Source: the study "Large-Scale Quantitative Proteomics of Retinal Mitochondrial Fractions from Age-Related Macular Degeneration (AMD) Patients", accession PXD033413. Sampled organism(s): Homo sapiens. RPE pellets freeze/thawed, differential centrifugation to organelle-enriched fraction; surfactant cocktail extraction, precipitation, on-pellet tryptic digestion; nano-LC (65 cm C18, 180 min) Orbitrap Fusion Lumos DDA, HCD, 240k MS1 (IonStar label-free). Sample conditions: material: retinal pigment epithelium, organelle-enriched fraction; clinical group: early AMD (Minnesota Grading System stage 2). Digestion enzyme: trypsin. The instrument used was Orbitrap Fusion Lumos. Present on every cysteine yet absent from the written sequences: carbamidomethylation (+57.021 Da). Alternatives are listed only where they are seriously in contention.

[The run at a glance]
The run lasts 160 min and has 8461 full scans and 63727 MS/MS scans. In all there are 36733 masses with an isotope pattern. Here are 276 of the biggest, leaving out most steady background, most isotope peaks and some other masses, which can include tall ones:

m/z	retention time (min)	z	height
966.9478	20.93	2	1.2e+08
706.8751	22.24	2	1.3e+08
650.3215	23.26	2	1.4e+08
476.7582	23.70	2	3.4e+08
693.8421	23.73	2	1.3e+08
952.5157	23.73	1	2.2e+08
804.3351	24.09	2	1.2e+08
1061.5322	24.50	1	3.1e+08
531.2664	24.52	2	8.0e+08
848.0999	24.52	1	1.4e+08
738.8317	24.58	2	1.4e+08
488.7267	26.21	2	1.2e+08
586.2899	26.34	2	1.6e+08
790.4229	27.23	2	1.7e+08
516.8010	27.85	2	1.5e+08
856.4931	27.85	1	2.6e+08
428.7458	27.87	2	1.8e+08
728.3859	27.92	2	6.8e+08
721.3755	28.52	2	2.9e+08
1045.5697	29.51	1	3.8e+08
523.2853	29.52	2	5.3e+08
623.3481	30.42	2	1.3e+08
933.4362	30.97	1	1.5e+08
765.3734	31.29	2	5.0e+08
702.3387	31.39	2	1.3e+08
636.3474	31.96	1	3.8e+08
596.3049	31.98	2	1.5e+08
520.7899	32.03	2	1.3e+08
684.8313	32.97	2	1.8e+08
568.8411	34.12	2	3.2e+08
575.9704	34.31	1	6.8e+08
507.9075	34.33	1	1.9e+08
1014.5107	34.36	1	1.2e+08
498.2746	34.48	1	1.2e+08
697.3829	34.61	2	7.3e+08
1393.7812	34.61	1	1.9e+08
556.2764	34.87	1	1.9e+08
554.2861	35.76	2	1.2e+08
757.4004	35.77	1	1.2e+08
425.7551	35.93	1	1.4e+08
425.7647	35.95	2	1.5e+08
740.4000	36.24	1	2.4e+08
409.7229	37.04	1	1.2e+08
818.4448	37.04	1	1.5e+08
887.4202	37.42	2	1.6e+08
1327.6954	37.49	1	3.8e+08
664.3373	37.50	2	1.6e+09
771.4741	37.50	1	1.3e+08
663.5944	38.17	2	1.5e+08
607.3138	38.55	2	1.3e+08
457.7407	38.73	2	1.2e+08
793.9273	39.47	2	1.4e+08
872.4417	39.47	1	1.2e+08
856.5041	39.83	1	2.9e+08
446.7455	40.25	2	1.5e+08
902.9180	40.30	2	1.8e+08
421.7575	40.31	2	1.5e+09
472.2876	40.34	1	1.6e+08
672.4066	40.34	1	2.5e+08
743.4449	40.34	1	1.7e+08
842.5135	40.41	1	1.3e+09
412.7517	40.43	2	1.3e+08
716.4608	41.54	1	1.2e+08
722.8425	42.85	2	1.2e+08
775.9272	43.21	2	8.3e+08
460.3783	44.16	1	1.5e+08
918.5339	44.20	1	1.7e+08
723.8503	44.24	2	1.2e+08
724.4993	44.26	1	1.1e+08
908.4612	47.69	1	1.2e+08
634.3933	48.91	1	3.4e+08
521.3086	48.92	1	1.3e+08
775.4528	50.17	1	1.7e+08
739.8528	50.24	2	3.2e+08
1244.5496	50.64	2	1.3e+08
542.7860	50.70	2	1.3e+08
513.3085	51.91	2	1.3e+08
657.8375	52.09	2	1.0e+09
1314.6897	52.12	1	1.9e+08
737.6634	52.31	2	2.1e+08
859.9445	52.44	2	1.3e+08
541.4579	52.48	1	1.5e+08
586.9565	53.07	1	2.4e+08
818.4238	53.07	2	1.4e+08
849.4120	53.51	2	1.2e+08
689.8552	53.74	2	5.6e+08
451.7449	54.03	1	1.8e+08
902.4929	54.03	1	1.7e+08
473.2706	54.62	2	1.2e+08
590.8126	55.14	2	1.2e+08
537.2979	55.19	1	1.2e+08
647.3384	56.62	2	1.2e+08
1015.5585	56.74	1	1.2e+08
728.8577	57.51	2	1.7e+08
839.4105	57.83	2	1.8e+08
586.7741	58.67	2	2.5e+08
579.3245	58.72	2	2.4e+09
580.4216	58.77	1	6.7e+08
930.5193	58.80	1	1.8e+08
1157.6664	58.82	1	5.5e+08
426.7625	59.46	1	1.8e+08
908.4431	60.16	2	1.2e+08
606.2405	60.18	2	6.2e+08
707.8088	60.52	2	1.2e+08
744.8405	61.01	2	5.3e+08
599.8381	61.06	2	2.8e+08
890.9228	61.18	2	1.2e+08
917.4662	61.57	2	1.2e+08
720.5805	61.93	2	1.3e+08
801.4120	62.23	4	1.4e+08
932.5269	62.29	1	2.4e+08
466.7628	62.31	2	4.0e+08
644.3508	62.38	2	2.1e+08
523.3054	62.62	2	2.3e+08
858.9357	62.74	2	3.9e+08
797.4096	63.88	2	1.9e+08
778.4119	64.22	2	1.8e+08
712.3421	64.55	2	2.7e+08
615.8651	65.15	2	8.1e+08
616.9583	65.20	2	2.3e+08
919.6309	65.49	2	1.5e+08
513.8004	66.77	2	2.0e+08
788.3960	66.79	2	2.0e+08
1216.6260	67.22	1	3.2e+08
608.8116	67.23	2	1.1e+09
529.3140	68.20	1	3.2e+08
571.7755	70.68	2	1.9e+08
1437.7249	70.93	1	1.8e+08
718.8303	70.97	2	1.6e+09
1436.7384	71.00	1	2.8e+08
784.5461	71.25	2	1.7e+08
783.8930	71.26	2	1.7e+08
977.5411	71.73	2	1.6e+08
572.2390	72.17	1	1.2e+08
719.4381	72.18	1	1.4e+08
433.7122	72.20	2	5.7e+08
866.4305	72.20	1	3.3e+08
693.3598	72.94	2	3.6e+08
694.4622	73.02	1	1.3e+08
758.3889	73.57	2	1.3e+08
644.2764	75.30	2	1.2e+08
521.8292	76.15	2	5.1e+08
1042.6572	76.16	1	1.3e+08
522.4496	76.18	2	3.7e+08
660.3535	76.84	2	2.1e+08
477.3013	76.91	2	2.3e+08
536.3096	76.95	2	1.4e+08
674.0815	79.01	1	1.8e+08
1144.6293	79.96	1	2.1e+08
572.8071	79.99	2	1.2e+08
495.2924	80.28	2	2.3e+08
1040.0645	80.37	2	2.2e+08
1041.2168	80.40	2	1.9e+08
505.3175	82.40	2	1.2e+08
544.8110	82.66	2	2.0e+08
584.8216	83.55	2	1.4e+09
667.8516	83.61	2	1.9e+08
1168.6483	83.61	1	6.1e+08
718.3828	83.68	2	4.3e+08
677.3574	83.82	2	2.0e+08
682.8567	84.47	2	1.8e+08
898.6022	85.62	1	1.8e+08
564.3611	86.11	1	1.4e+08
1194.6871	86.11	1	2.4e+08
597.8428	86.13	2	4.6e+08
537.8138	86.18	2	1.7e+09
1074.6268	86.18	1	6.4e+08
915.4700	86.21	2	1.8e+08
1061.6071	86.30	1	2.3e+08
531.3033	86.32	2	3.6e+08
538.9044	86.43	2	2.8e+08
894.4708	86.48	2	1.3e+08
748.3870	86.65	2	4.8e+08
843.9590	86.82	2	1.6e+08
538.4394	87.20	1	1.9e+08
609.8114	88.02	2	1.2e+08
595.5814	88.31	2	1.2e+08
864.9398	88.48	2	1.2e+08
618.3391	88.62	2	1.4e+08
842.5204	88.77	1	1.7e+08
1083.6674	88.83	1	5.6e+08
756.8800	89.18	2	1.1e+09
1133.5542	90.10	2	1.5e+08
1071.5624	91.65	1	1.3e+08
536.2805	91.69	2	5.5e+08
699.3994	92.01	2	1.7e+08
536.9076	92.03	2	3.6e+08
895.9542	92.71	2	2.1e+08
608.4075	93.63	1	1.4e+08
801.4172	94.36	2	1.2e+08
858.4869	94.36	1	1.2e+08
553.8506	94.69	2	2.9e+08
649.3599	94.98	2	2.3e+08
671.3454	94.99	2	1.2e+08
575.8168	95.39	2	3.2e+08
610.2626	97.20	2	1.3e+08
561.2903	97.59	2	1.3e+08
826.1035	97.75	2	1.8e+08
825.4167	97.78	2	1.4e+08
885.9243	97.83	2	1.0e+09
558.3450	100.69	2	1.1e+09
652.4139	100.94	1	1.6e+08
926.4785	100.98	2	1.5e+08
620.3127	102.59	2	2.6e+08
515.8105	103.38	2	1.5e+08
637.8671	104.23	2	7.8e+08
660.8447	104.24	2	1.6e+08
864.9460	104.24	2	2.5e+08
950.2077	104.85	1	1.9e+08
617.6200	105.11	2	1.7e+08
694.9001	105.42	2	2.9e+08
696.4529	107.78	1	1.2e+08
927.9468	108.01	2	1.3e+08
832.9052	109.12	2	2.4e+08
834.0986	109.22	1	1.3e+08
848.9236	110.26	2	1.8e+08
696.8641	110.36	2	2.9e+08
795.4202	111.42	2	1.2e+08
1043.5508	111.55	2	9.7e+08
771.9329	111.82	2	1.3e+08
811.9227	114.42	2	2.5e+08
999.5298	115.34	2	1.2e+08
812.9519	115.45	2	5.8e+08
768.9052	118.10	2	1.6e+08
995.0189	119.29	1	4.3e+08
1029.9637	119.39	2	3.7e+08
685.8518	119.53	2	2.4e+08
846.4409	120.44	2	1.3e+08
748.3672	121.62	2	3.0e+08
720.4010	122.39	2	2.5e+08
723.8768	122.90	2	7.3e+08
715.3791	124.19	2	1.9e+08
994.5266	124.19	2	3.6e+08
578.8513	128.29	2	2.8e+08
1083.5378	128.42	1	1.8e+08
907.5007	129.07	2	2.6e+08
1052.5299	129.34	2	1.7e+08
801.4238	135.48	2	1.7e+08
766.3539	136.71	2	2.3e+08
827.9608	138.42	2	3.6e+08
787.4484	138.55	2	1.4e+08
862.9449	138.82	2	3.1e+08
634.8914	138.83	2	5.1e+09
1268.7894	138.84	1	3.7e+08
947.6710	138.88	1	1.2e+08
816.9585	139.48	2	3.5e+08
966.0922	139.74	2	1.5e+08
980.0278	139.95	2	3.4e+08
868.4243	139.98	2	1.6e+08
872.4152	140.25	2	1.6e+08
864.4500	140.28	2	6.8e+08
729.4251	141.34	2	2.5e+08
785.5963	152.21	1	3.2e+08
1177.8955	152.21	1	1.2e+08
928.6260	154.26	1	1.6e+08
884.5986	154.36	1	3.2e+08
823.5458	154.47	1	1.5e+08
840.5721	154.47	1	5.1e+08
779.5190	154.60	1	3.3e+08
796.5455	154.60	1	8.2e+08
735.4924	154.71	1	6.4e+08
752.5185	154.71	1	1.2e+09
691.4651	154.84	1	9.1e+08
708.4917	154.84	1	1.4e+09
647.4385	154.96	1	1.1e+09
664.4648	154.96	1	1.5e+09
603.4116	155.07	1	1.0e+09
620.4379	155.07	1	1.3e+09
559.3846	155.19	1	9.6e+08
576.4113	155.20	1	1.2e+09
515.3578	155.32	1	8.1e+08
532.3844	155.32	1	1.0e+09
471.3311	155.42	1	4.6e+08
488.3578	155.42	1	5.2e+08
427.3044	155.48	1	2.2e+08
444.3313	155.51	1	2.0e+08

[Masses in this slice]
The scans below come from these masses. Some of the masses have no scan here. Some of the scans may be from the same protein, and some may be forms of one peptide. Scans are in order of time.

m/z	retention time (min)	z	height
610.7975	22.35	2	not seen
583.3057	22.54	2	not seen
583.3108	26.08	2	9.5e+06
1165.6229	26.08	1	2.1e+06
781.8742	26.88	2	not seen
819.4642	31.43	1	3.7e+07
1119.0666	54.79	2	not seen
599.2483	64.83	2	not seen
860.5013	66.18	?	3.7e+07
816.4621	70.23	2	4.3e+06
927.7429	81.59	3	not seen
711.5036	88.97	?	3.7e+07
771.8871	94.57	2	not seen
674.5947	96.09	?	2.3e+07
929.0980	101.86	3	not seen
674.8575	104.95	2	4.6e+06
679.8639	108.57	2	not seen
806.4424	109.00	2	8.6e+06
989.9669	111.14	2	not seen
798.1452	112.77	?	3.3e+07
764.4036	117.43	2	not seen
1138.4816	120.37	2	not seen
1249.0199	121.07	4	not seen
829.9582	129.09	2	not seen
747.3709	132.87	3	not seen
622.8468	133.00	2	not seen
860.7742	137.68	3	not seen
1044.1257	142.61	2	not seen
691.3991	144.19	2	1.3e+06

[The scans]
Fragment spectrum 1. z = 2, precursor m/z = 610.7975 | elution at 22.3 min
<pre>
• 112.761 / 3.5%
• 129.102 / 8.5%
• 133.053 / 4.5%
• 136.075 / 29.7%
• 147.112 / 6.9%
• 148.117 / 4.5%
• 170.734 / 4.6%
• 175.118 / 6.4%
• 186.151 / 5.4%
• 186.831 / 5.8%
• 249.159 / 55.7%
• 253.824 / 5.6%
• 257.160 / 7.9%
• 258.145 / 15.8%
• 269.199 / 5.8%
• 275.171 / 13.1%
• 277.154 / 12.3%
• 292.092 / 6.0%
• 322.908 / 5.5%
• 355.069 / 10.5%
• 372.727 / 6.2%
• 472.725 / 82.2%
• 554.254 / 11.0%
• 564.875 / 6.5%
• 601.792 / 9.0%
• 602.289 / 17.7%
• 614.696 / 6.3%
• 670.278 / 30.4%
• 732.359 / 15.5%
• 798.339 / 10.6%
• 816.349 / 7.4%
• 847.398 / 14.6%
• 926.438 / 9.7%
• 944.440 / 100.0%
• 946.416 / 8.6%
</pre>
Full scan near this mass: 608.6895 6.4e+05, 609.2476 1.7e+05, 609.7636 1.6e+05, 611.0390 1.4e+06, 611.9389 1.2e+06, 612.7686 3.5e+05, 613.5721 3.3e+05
Call: IYPDGREDQK [high]
Assigned peaks: 147.112 = y1, 275.171 = y2, 732.359 = y6, 847.398 = y7, 944.440 = y8, 472.725 = y8(2+), 554.254 = y9(2+), 277.154 = b2, 946.416 = b8, 129.102 = y1-H2O, 257.160 = y2-H2O, 258.145 = y2-NH3, 926.438 = y8-H2O, 249.159 = a2, 601.792 = precursor-H2O(2+), 602.289 = precursor-NH3(2+), 670.278 = PDGRED internal, 136.075 = imm Y

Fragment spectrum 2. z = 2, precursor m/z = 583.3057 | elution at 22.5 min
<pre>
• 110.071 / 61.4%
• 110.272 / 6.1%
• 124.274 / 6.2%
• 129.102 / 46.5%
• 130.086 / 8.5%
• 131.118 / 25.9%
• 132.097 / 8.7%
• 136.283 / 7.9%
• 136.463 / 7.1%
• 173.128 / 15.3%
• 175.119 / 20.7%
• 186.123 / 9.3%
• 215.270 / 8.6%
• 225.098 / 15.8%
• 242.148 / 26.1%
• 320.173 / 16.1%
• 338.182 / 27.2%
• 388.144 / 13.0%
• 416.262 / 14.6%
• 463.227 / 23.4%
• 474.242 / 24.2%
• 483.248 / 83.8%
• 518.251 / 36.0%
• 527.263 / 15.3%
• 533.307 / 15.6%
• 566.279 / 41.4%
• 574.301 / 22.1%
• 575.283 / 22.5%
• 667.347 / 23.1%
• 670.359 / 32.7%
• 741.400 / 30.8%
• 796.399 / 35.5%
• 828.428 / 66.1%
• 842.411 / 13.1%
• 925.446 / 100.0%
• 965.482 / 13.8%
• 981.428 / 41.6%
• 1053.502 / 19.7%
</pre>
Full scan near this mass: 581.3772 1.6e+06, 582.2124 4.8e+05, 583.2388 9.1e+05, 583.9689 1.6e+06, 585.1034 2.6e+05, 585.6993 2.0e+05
Call: SLHSAHSLASR [high]
Assigned peaks: 175.119 = y1, 533.307 = y5, 670.359 = y6, 741.400 = y7, 828.428 = y8, 965.482 = y9, 483.248 = y9(2+), 338.182 = b3, 474.242 = y9-H2O(2+), 320.173 = b3-H2O, 173.128 = a2, 574.301 = precursor-H2O(2+), 225.098 = HS internal, 110.071 = imm H

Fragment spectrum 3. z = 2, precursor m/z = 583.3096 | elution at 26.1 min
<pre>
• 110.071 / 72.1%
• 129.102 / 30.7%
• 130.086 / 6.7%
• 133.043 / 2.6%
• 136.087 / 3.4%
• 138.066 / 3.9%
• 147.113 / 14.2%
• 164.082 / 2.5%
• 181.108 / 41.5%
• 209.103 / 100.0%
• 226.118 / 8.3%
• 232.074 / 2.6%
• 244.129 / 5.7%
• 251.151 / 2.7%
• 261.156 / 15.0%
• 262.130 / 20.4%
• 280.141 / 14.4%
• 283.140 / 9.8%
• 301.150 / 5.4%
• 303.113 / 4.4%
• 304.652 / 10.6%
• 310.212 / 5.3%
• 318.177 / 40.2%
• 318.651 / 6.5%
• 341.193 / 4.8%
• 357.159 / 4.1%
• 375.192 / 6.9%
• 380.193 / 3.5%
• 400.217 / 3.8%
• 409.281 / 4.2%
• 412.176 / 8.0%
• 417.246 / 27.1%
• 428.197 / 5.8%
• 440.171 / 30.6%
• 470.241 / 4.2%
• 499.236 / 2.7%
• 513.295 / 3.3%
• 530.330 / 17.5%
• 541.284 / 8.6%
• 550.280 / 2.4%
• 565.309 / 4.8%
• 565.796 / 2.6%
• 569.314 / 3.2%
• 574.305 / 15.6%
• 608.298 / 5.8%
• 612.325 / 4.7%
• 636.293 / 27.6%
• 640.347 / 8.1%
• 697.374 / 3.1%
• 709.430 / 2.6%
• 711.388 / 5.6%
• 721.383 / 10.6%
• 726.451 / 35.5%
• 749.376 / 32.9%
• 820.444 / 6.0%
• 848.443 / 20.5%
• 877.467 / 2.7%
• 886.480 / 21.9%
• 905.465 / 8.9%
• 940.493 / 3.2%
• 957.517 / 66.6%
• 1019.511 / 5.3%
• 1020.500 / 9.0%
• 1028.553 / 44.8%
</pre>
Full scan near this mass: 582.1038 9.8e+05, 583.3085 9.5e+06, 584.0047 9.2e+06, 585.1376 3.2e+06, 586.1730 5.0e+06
Call: HAACPVLVGNK [high]
Assigned peaks: 147.113 = y1, 261.156 = y2, 318.177 = y3, 417.246 = y4, 530.330 = y5, 726.451 = y7, 886.480 = y8, 957.517 = y9, 1028.553 = y10, 209.103 = b2, 280.141 = b3, 440.171 = b4, 636.293 = b6, 318.651 = b6(2+), 749.376 = b7, 375.192 = b7(2+), 848.443 = b8, 905.465 = b9, 1019.511 = b10, 129.102 = y1-H2O, 130.086 = y1-NH3, 244.129 = y2-NH3, 301.150 = y3-NH3, 400.217 = y4-NH3, 709.430 = y7-NH3, 940.493 = y9-NH3, 262.130 = b3-H2O, 181.108 = a2, 412.176 = a4, 608.298 = a6, 721.383 = a7, 820.444 = a8, 877.467 = a9, 574.305 = precursor-H2O(2+), 232.074 = AC internal, 303.113 = AAC internal, 310.212 = PVL internal, 357.159 = CPV internal, 409.281 = PVLV internal, 428.197 = ACPV internal, 470.241 = CPVL internal, 110.071 = imm H, 133.043 = imm C(cam)

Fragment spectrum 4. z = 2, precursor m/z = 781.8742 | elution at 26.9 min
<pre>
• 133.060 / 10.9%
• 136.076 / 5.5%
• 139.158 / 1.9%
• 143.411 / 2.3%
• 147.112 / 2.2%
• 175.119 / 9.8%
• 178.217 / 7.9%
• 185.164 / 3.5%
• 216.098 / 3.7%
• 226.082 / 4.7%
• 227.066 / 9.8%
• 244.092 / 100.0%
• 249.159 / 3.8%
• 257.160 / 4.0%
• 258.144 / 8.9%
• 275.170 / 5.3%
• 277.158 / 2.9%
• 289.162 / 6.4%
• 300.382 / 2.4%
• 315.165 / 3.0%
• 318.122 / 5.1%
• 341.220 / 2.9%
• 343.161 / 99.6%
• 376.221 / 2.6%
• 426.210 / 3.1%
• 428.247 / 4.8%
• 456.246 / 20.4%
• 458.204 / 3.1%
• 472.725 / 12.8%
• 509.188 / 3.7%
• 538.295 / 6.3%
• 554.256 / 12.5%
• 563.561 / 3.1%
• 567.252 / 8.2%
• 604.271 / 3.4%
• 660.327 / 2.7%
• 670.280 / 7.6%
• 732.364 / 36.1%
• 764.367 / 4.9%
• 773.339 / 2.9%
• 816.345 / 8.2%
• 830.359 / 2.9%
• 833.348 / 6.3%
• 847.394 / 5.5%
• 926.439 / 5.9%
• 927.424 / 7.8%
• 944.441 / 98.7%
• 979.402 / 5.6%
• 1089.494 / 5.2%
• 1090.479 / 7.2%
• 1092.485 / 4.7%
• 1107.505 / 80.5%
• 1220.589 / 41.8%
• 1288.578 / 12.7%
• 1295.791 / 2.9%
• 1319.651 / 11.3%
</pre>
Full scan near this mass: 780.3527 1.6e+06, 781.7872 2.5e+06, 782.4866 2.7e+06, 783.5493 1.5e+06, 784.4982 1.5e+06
Compared with scan 1, this peptide measures about 342.15 Da heavier. The peaks in common include scan 1's y1, y2, y6, y7, y8, y8(2+) and y9(2+). Moved by the same mass: that scan's b8 to 1288.578 (b11 here).
Call: DQVIYPDGREDQK [high]
Assigned peaks: 147.112 = y1, 275.170 = y2, 732.364 = y6, 847.394 = y7, 944.441 = y8, 472.725 = y8(2+), 1107.505 = y9, 554.256 = y9(2+), 1220.589 = y10, 1319.651 = y11, 660.327 = y11(2+), 244.092 = b2, 343.161 = b3, 456.246 = b4, 1288.578 = b11, 257.160 = y2-H2O, 258.144 = y2-NH3, 830.359 = y7-NH3, 926.439 = y8-H2O, 1089.494 = y9-H2O, 1090.479 = y9-NH3, 226.082 = b2-H2O, 227.066 = b2-NH3, 216.098 = a2, 315.165 = a3, 428.247 = a4, 341.220 = QVI internal, 376.221 = VIY internal, 426.210 = PDGR internal, 670.280 = PDGRED internal, 136.076 = imm Y

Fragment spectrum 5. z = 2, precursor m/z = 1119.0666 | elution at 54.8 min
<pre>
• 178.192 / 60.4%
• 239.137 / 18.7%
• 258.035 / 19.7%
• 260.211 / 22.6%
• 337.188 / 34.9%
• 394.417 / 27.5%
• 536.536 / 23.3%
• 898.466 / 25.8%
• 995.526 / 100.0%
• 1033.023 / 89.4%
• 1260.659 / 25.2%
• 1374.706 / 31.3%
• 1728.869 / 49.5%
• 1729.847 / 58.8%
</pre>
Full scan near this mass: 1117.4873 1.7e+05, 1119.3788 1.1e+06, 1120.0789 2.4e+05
Call: TAPPAAPAGEGGPPAPPPNLTSNR [fairly high]
Assigned peaks: 898.466 = y8, 995.526 = y9, 1260.659 = y12, 1374.706 = y14, 1728.869 = y18, 1033.023 = y22(2+), 337.188 = APPA internal

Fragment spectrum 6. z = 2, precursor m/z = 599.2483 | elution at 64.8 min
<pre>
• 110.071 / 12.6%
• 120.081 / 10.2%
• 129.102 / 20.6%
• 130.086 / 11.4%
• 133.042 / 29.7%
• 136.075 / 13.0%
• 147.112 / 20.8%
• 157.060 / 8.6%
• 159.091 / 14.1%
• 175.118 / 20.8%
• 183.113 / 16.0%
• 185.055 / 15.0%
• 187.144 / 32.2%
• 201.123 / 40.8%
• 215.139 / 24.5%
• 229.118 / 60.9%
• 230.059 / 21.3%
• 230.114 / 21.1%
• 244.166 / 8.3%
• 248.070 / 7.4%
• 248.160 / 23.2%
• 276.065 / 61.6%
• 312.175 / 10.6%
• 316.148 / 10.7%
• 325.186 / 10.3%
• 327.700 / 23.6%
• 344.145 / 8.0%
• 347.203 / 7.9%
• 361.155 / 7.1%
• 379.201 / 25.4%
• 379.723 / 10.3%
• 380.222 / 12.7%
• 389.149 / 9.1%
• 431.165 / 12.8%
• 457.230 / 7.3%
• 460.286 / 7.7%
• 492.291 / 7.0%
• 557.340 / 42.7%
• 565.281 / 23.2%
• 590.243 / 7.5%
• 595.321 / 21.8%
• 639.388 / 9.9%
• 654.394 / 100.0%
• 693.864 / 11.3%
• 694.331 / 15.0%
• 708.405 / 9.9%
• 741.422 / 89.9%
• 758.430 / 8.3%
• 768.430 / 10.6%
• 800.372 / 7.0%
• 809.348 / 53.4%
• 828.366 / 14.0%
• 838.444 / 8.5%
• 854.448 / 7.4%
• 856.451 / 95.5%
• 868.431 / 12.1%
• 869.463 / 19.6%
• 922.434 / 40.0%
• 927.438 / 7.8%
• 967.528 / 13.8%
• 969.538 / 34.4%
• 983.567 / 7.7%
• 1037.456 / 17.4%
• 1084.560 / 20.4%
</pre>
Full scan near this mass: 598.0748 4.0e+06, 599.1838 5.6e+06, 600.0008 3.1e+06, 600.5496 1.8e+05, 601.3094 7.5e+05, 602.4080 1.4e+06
Call: CDIDEWMTK [high]
Assigned peaks: 147.112 = y1, 248.160 = y2, 379.201 = y3, 565.281 = y4, 809.348 = y6, 922.434 = y7, 1037.456 = y8, 276.065 = b2, 389.149 = b3, 129.102 = y1-H2O, 130.086 = y1-NH3, 133.042 = a1, 248.070 = a2, 361.155 = a3, 590.243 = precursor-H2O(2+), 344.145 = DID internal, 159.091 = imm W

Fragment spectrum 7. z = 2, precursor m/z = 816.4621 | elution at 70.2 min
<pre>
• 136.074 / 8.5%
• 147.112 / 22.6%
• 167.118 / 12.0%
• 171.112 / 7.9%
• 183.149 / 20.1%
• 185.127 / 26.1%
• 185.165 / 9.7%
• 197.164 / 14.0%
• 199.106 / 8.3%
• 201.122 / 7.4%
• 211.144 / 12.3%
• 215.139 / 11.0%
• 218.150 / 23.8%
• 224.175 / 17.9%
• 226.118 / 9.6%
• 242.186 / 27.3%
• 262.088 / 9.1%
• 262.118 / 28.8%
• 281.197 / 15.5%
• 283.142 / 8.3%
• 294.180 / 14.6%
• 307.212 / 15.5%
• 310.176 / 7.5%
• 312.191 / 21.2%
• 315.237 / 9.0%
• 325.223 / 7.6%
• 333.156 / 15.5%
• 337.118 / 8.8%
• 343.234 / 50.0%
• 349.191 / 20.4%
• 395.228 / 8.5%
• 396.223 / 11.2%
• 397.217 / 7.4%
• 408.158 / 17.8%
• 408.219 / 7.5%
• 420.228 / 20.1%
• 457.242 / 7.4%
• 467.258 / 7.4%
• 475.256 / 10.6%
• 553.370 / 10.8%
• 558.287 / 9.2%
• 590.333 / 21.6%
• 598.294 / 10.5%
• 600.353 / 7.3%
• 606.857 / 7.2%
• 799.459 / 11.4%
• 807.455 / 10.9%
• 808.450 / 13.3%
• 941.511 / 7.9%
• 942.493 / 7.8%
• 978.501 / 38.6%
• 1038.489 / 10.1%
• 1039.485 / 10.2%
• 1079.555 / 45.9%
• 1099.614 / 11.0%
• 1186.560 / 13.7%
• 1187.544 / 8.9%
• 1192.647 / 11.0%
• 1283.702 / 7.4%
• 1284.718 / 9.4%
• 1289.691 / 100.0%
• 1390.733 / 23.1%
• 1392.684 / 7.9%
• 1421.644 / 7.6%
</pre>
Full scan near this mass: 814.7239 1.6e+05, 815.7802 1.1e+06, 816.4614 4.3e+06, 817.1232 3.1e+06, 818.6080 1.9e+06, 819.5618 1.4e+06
Call: KLTPITYPQGLAMAK [high]
Assigned peaks: 147.112 = y1, 218.150 = y2, 349.191 = y3, 420.228 = y4, 590.333 = y6, 408.219 = y8(2+), 978.501 = y9, 1079.555 = y10, 1192.647 = y11, 1289.691 = y12, 1390.733 = y13, 242.186 = b2, 343.234 = b3, 553.370 = b5, 1099.614 = b10, 606.857 = b11(2+), 201.122 = y2-NH3, 224.175 = b2-H2O, 325.223 = b3-H2O, 315.237 = a3, 807.455 = precursor-H2O(2+), 171.112 = GL internal, 183.149 = PI-CO internal, 185.127 = LA internal, 199.106 = TP internal, 211.144 = PI internal, 215.139 = LT internal, 226.118 = PQ internal, 283.142 = PQG internal, 294.180 = LTP-H2O internal, 312.191 = LTP internal, 396.223 = PQGL internal, 467.258 = PQGLA internal, 475.256 = PITY internal, 136.074 = imm Y

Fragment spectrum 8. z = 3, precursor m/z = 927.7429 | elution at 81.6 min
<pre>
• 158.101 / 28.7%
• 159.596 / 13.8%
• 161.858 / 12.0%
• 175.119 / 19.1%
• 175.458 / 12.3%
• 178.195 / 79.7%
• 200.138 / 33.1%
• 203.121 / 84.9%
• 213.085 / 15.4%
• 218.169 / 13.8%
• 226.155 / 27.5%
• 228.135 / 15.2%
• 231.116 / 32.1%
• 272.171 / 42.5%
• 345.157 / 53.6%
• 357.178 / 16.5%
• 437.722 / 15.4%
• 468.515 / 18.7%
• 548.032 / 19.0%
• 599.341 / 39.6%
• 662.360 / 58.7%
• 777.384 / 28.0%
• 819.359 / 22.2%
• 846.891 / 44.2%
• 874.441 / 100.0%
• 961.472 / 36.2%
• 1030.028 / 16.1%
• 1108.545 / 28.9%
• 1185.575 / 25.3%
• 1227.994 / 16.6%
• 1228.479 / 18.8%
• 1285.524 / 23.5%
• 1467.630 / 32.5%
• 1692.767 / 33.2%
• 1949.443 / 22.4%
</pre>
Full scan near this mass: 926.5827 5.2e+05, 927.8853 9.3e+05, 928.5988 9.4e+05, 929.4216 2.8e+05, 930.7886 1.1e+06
Call: MVNLEDEEEPKDEDFSPDGGYIPR [fairly high]
Assigned peaks: 175.119 = y1, 272.171 = y2, 662.360 = y6, 777.384 = y7, 874.441 = y8, 437.722 = y8(2+), 961.472 = y9, 1108.545 = y10, 1467.630 = y13, 1692.767 = y15, 846.891 = y15(2+), 231.116 = b2, 345.157 = b3, 203.121 = a2, 200.138 = NL-CO internal, 213.085 = PD internal, 226.155 = PK internal, 228.135 = NL internal, 357.178 = NLE internal

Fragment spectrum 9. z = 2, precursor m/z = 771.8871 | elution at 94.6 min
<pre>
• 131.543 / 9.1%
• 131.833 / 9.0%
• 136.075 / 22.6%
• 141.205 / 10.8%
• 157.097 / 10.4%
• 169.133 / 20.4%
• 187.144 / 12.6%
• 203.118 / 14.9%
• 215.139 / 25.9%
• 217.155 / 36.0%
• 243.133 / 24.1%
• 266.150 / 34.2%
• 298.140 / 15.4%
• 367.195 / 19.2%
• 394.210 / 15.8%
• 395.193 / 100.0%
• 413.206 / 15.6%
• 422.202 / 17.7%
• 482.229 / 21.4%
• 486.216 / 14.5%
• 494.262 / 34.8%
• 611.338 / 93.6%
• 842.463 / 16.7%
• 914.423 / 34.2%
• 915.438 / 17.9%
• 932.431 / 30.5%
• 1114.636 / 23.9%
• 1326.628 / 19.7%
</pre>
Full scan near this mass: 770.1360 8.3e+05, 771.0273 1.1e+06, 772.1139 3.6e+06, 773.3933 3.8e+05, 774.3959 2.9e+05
Call: LEEGGPVYSPPAEVV [fairly high]
Assigned peaks: 217.155 = y2, 611.338 = y6, 243.133 = b2, 486.216 = b5, 932.431 = b9, 1326.628 = b13, 914.423 = b9-H2O, 215.139 = a2, 266.150 = PPA internal, 298.140 = PAE internal, 395.193 = PPAE internal, 494.262 = PPAEV internal, 136.075 = imm Y

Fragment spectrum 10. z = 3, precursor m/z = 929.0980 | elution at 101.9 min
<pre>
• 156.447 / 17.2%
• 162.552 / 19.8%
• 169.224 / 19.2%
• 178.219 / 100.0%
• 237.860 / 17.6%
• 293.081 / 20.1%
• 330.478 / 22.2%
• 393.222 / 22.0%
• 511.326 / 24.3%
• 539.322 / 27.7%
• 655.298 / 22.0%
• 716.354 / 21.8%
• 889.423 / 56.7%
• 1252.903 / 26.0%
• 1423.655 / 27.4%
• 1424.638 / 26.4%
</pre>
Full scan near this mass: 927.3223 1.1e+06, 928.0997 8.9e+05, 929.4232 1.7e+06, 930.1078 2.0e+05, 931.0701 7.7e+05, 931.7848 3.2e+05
Call: STAEELQVANYGVGGQYEPHFDFAR [low]
Assigned peaks: 393.222 = y3, 889.423 = y7, 655.298 = y10(2+), 1423.655 = y12

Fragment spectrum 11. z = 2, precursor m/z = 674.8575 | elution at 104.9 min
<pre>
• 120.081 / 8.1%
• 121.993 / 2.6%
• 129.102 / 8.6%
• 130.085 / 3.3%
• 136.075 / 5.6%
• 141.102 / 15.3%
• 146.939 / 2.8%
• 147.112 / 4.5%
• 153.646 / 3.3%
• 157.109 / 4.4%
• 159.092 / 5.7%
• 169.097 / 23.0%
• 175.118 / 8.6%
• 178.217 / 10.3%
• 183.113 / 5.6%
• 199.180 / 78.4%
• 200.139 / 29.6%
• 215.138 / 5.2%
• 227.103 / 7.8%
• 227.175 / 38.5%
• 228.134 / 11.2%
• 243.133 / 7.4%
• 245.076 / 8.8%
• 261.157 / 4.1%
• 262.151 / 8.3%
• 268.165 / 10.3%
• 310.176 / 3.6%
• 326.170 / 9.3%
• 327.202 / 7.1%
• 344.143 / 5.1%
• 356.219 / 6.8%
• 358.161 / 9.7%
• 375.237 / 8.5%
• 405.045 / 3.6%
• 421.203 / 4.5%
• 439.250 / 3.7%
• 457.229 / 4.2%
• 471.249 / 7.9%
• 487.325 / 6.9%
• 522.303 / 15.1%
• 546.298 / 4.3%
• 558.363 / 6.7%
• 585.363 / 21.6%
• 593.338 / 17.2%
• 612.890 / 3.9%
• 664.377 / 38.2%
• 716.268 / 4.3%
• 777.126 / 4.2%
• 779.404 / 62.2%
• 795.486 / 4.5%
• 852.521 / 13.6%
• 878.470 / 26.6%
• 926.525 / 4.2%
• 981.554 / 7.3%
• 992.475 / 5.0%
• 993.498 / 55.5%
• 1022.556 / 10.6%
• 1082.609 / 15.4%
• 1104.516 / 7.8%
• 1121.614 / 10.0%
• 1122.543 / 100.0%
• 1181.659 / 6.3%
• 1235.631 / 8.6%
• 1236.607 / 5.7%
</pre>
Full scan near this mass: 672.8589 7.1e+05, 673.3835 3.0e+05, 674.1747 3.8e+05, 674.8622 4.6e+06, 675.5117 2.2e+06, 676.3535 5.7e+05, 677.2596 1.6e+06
Call: LLEDVDAAFLSR [high]
Assigned peaks: 175.118 = y1, 262.151 = y2, 375.237 = y3, 522.303 = y4, 593.338 = y5, 664.377 = y6, 779.404 = y7, 878.470 = y8, 993.498 = y9, 1122.543 = y10, 1235.631 = y11, 227.175 = b2, 356.219 = b3, 471.249 = b4, 157.109 = y1-H2O, 1104.516 = y10-H2O, 199.180 = a2, 215.138 = LE-CO internal, 243.133 = LE internal, 245.076 = ED internal, 261.157 = FL internal, 344.143 = EDV internal, 358.161 = LED internal, 457.229 = LEDV internal, 120.081 = imm F

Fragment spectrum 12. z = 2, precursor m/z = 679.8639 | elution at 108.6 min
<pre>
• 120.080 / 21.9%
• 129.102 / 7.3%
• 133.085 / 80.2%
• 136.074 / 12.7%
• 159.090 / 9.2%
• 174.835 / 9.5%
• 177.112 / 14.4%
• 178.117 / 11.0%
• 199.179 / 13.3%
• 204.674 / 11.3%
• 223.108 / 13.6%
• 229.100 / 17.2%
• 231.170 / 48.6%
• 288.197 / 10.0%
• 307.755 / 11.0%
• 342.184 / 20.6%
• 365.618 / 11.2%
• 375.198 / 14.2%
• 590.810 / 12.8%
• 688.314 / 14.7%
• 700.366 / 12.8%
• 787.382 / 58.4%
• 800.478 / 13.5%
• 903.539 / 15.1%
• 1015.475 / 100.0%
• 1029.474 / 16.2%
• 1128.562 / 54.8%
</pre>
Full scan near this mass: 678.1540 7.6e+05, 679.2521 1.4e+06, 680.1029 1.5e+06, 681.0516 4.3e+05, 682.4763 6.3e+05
Call: VKDTEDVPMILV [fairly high]
Assigned peaks: 231.170 = y2, 688.314 = b6, 787.382 = b7, 1015.475 = b9, 1128.562 = b10, 229.100 = PM internal, 342.184 = PMI internal

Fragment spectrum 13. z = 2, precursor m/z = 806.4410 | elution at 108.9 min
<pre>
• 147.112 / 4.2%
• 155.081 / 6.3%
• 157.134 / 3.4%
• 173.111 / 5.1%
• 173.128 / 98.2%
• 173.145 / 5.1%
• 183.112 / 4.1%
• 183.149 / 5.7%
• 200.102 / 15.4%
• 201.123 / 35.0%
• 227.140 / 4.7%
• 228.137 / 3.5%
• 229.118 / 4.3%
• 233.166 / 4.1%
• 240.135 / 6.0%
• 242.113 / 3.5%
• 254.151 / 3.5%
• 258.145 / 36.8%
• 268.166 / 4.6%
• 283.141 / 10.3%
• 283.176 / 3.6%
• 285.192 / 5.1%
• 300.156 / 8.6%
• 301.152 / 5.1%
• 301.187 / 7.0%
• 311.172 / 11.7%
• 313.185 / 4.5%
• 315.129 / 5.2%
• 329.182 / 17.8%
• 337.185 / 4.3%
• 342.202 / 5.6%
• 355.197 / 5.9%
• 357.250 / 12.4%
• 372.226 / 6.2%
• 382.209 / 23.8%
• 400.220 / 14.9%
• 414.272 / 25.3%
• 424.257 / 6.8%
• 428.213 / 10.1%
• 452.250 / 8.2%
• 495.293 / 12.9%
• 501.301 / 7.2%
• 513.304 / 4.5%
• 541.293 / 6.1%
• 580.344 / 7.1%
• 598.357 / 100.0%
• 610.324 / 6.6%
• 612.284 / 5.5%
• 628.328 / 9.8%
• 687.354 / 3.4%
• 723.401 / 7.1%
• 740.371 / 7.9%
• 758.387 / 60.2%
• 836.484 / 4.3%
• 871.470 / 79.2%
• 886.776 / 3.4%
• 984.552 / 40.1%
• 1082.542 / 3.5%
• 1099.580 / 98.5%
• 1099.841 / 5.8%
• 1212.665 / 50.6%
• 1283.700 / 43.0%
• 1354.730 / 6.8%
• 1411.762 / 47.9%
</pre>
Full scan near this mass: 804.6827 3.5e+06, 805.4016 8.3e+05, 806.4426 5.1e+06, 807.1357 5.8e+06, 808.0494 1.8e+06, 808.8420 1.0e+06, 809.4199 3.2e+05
Call: TVGAALDILCPSGPIK [high]
Assigned peaks: 147.112 = y1, 357.250 = y3, 414.272 = y4, 501.301 = y5, 598.357 = y6, 758.387 = y7, 871.470 = y8, 984.552 = y9, 1099.580 = y10, 1212.665 = y11, 1283.700 = y12, 1354.730 = y13, 1411.762 = y14, 201.123 = b2, 258.145 = b3, 329.182 = b4, 400.220 = b5, 513.304 = b6, 628.328 = b7, 580.344 = y6-H2O, 740.371 = y7-H2O, 541.293 = y10-H2O(2+), 183.112 = b2-H2O, 240.135 = b3-H2O, 311.172 = b4-H2O, 382.209 = b5-H2O, 495.293 = b6-H2O, 610.324 = b7-H2O, 723.401 = b8-H2O, 836.484 = b9-H2O, 173.128 = a2, 301.187 = a4, 372.226 = a5, 155.081 = GP internal, 200.102 = GAA internal, 229.118 = LD internal, 242.113 = PSG internal, 268.166 = GPI internal, 300.156 = ALD internal, 313.185 = GAAL internal, 342.202 = LDI internal, 355.197 = SGPI internal, 452.250 = PSGPI internal

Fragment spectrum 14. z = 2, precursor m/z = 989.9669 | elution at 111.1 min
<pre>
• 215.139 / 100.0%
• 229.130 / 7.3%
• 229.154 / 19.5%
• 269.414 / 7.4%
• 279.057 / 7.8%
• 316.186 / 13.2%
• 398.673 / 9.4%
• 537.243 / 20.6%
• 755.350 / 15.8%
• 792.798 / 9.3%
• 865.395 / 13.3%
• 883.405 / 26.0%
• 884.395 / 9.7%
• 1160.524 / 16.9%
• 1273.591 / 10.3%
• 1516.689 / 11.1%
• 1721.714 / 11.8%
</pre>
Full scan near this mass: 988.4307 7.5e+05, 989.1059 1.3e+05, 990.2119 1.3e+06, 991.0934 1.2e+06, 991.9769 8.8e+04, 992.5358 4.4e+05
Call: EGAAHAFAQYNLDQFTPV [fairly high]
Assigned peaks: 215.139 = y2, 316.186 = y3, 537.243 = b6, 755.350 = b8, 883.405 = b9, 1160.524 = b11, 1273.591 = b12, 1516.689 = b14, 865.395 = b9-H2O

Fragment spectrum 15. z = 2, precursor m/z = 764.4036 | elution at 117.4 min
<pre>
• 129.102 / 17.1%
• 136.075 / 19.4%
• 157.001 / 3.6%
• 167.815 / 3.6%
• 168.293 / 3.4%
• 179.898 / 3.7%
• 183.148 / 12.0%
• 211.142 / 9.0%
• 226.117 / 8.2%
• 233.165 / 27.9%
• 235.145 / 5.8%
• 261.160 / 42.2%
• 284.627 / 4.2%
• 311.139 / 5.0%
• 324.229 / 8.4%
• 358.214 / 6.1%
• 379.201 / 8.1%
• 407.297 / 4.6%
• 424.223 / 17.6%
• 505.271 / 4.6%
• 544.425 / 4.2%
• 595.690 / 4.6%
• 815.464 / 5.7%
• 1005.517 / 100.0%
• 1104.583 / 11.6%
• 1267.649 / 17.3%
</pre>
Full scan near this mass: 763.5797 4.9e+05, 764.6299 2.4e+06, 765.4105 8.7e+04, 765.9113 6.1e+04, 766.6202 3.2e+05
Call: LFYVPQRPYMTL [medium]
Assigned peaks: 1005.517 = y8, 1104.583 = y9, 1267.649 = y10, 261.160 = b2, 424.223 = b3, 233.165 = a2, 226.117 = PQ internal, 311.139 = FY internal, 136.075 = imm Y

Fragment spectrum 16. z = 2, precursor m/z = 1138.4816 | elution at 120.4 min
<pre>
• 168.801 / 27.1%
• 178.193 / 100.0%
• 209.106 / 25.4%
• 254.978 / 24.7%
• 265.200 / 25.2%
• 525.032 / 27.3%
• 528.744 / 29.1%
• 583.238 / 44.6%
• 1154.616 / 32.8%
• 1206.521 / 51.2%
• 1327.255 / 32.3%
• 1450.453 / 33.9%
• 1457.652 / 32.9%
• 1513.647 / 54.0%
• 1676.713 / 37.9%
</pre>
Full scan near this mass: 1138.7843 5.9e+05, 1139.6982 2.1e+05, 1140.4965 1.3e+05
Call: QVENEYGSYFACDFDYLR [low]
Assigned peaks: 1206.521 = y9, 1513.647 = y12, 1676.713 = y13, 583.238 = b5-NH3

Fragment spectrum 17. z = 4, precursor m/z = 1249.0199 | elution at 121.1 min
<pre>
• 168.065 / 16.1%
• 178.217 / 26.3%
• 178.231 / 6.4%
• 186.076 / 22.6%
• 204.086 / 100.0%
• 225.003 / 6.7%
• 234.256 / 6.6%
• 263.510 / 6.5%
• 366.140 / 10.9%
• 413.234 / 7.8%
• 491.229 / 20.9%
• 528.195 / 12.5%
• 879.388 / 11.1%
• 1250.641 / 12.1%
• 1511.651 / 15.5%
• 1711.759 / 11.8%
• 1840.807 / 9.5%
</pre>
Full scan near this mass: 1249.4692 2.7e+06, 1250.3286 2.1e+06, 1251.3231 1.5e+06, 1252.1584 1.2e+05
Call: no reliable match

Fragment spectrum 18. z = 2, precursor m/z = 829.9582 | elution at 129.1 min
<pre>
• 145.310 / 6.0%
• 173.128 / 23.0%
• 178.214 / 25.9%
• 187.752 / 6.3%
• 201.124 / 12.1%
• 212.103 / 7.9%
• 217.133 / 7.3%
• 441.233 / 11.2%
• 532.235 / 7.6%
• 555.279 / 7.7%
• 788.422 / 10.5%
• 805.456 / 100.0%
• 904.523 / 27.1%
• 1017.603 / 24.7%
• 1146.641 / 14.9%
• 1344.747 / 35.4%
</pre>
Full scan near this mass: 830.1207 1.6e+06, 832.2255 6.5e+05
Call: SINPTELVPYGLSLR [fairly high]
Assigned peaks: 805.456 = y7, 904.523 = y8, 1017.603 = y9, 1146.641 = y10, 1344.747 = y12, 201.124 = b2, 788.422 = y7-NH3, 173.128 = a2, 212.103 = NP internal, 441.233 = PTEL internal

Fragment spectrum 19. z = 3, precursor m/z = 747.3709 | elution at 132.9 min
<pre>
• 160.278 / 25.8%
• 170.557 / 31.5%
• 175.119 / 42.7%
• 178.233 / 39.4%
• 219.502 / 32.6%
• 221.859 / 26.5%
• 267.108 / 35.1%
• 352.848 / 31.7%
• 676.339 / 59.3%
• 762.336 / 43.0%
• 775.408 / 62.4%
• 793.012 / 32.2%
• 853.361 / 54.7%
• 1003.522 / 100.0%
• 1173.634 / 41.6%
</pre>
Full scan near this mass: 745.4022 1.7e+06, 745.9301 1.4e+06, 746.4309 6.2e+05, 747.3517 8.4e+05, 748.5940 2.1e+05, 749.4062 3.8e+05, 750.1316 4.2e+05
Call: EHPVTECITGLDLVQEMIR [fairly high]
Assigned peaks: 175.119 = y1, 676.339 = y5, 775.408 = y6, 1003.522 = y8, 1173.634 = y10, 267.108 = b2, 853.361 = b7

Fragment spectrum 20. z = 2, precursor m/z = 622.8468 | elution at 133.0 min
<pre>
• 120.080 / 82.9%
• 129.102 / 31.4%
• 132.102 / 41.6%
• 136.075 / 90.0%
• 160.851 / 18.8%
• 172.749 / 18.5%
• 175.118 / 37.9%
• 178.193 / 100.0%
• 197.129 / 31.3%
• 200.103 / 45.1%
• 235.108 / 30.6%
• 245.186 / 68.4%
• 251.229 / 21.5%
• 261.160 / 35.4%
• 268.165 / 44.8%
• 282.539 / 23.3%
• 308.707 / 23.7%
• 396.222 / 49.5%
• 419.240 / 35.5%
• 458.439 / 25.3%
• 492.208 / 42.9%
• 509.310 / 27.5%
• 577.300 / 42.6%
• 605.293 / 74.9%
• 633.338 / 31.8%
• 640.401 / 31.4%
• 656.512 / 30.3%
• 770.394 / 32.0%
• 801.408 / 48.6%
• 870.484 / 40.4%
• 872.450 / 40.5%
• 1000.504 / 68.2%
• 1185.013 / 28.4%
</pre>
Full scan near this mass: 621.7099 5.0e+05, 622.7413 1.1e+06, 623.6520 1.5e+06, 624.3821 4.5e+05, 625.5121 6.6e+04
Call: YAEQLPVAQII [high]
Assigned peaks: 132.102 = y1, 245.186 = y2, 640.401 = y6, 235.108 = b2, 492.208 = b4, 605.293 = b5, 801.408 = b7, 872.450 = b8, 1000.504 = b9, 577.300 = a5, 268.165 = PVA internal, 396.222 = PVAQ internal, 509.310 = PVAQI internal, 136.075 = imm Y

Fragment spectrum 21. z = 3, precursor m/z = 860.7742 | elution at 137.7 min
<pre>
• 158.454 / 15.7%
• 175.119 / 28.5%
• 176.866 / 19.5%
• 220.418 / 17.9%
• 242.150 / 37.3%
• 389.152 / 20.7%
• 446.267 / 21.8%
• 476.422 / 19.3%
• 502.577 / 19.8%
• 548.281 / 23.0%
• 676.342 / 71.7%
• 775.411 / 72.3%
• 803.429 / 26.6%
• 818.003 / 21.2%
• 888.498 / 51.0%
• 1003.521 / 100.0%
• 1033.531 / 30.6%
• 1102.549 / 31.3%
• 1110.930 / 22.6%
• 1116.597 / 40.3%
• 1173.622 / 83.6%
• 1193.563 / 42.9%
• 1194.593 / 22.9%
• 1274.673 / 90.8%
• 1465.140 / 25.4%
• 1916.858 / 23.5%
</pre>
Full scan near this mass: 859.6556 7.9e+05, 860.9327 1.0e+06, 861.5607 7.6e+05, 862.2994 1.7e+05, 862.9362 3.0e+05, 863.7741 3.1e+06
Compared with scan 19, the neutral mass is about 340.21 Da heavier. Recurring here: scan 19's y1, y5, y6, y8 and y10. Moved by the same mass: that scan's b7 to 1193.563 (b10 here).
Call: LQVEHPVTECITGLDLVQEMIR [high]
Assigned peaks: 175.119 = y1, 548.281 = y4, 676.342 = y5, 775.411 = y6, 888.498 = y7, 1003.521 = y8, 1116.597 = y9, 1173.622 = y10, 1274.673 = y11, 242.150 = b2, 803.429 = b7, 1033.531 = b9, 1193.563 = b10, 1194.593 = b21-H2O(2+)

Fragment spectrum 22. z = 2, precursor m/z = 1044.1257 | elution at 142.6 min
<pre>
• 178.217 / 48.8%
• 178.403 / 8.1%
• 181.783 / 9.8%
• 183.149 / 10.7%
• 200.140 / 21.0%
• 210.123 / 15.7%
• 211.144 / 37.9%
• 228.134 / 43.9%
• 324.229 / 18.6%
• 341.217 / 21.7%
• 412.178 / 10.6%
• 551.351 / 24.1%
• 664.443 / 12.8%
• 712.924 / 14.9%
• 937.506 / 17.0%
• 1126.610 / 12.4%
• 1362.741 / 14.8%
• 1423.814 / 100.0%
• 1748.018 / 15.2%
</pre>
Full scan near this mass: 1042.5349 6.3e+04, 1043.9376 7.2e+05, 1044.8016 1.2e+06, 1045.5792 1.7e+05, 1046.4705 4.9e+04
Call: QVIPLIPGAGEIIIADNIIK [low]
Assigned peaks: 1423.814 = y14, 228.134 = b2, 341.217 = b3, 551.351 = b5, 664.443 = b6, 210.123 = b2-H2O, 200.140 = a2, 183.149 = IP-CO internal, 211.144 = IP internal, 324.229 = IPL internal, 412.178 = PGAGE internal

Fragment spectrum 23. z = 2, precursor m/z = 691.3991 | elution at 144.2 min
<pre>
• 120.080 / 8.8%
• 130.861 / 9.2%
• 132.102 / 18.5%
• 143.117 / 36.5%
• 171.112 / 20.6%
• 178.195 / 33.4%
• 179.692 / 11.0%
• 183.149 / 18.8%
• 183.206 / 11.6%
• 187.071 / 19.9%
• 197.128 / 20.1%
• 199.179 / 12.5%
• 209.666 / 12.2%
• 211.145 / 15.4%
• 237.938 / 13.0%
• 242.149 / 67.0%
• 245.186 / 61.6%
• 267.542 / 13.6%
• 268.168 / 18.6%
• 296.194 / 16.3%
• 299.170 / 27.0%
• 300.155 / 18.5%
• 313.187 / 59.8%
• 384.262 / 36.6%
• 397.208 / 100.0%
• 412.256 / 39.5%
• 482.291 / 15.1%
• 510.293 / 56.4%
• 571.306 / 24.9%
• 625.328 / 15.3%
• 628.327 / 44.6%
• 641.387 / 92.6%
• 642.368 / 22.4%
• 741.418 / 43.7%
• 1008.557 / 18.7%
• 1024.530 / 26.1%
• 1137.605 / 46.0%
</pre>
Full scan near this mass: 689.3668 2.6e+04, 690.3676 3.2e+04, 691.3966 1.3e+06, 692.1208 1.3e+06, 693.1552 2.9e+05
Call: GIAAVTDIPLGEII [high]
Assigned peaks: 132.102 = y1, 245.186 = y2, 641.387 = y6, 171.112 = b2, 242.149 = b3, 313.187 = b4, 412.256 = b5, 628.327 = b7, 741.418 = b8, 1008.557 = b11, 1137.605 = b12, 143.117 = a2, 384.262 = a5, 183.149 = IP-CO internal, 187.071 = GE internal, 211.145 = IP internal, 300.155 = LGE internal, 397.208 = PLGE internal, 510.293 = PLGEI internal

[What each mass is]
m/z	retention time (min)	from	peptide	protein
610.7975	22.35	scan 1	IYPDGREDQK	ABCD3
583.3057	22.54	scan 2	SLHSAHSLASR	SEC16A
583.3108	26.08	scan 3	HAACPVLVGNK	P4HA1
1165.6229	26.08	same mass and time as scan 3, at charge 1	HAACPVLVGNK	P4HA1
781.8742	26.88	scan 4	DQVIYPDGREDQK	ABCD3
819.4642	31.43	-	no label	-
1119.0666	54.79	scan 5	TAPPAAPAGEGGPPAPPPNLTSNR	VAMP2
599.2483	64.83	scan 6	CDIDEWMTK	RS1
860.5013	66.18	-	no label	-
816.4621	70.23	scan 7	KLTPITYPQGLAMAK	RAC1
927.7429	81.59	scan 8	MVNLEDEEEPKDEDFSPDGGYIPR	TXNDC12
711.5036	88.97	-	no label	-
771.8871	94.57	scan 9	LEEGGPVYSPPAEVV	LETM1
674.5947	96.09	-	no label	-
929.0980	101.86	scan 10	STAEELQVANYGVGGQYEPHFDFAR (uncertain)	P4HA1, if the peptide is right
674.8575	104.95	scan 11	LLEDVDAAFLSR	BCS1L
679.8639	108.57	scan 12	VKDTEDVPMILV	RAP1A
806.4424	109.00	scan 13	TVGAALDILCPSGPIK	GLB1
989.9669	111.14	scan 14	EGAAHAFAQYNLDQFTPV	CAPZA2
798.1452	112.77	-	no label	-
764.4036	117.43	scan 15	LFYVPQRPYMTL (uncertain)	ABCD3, if the peptide is right
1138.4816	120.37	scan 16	QVENEYGSYFACDFDYLR (uncertain)	GLB1, if the peptide is right
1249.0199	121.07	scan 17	no label	-
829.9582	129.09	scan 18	SINPTELVPYGLSLR	ITGB4
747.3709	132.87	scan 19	EHPVTECITGLDLVQEMIR	PCCA
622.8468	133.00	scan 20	YAEQLPVAQII	PIGK
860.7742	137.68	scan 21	LQVEHPVTECITGLDLVQEMIR	PCCA
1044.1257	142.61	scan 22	QVIPLIPGAGEIIIADNIIK (uncertain)	ABCD3, if the peptide is right
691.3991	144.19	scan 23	GIAAVTDIPLGEII	ASAH1

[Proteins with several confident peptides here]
- Scans 1 and 4: 2 peptides of ATP-binding cassette sub-family D member 3 (ABCD3, P28288). These scans cover residues 521-533 of its 659 residues. Scans 15 and 22 may belong here too.
- Scans 19 and 21: 2 peptides of Propionyl-CoA carboxylase alpha chain, mitochondrial (PCCA, P05165). These scans cover residues 354-375 of its 728 residues.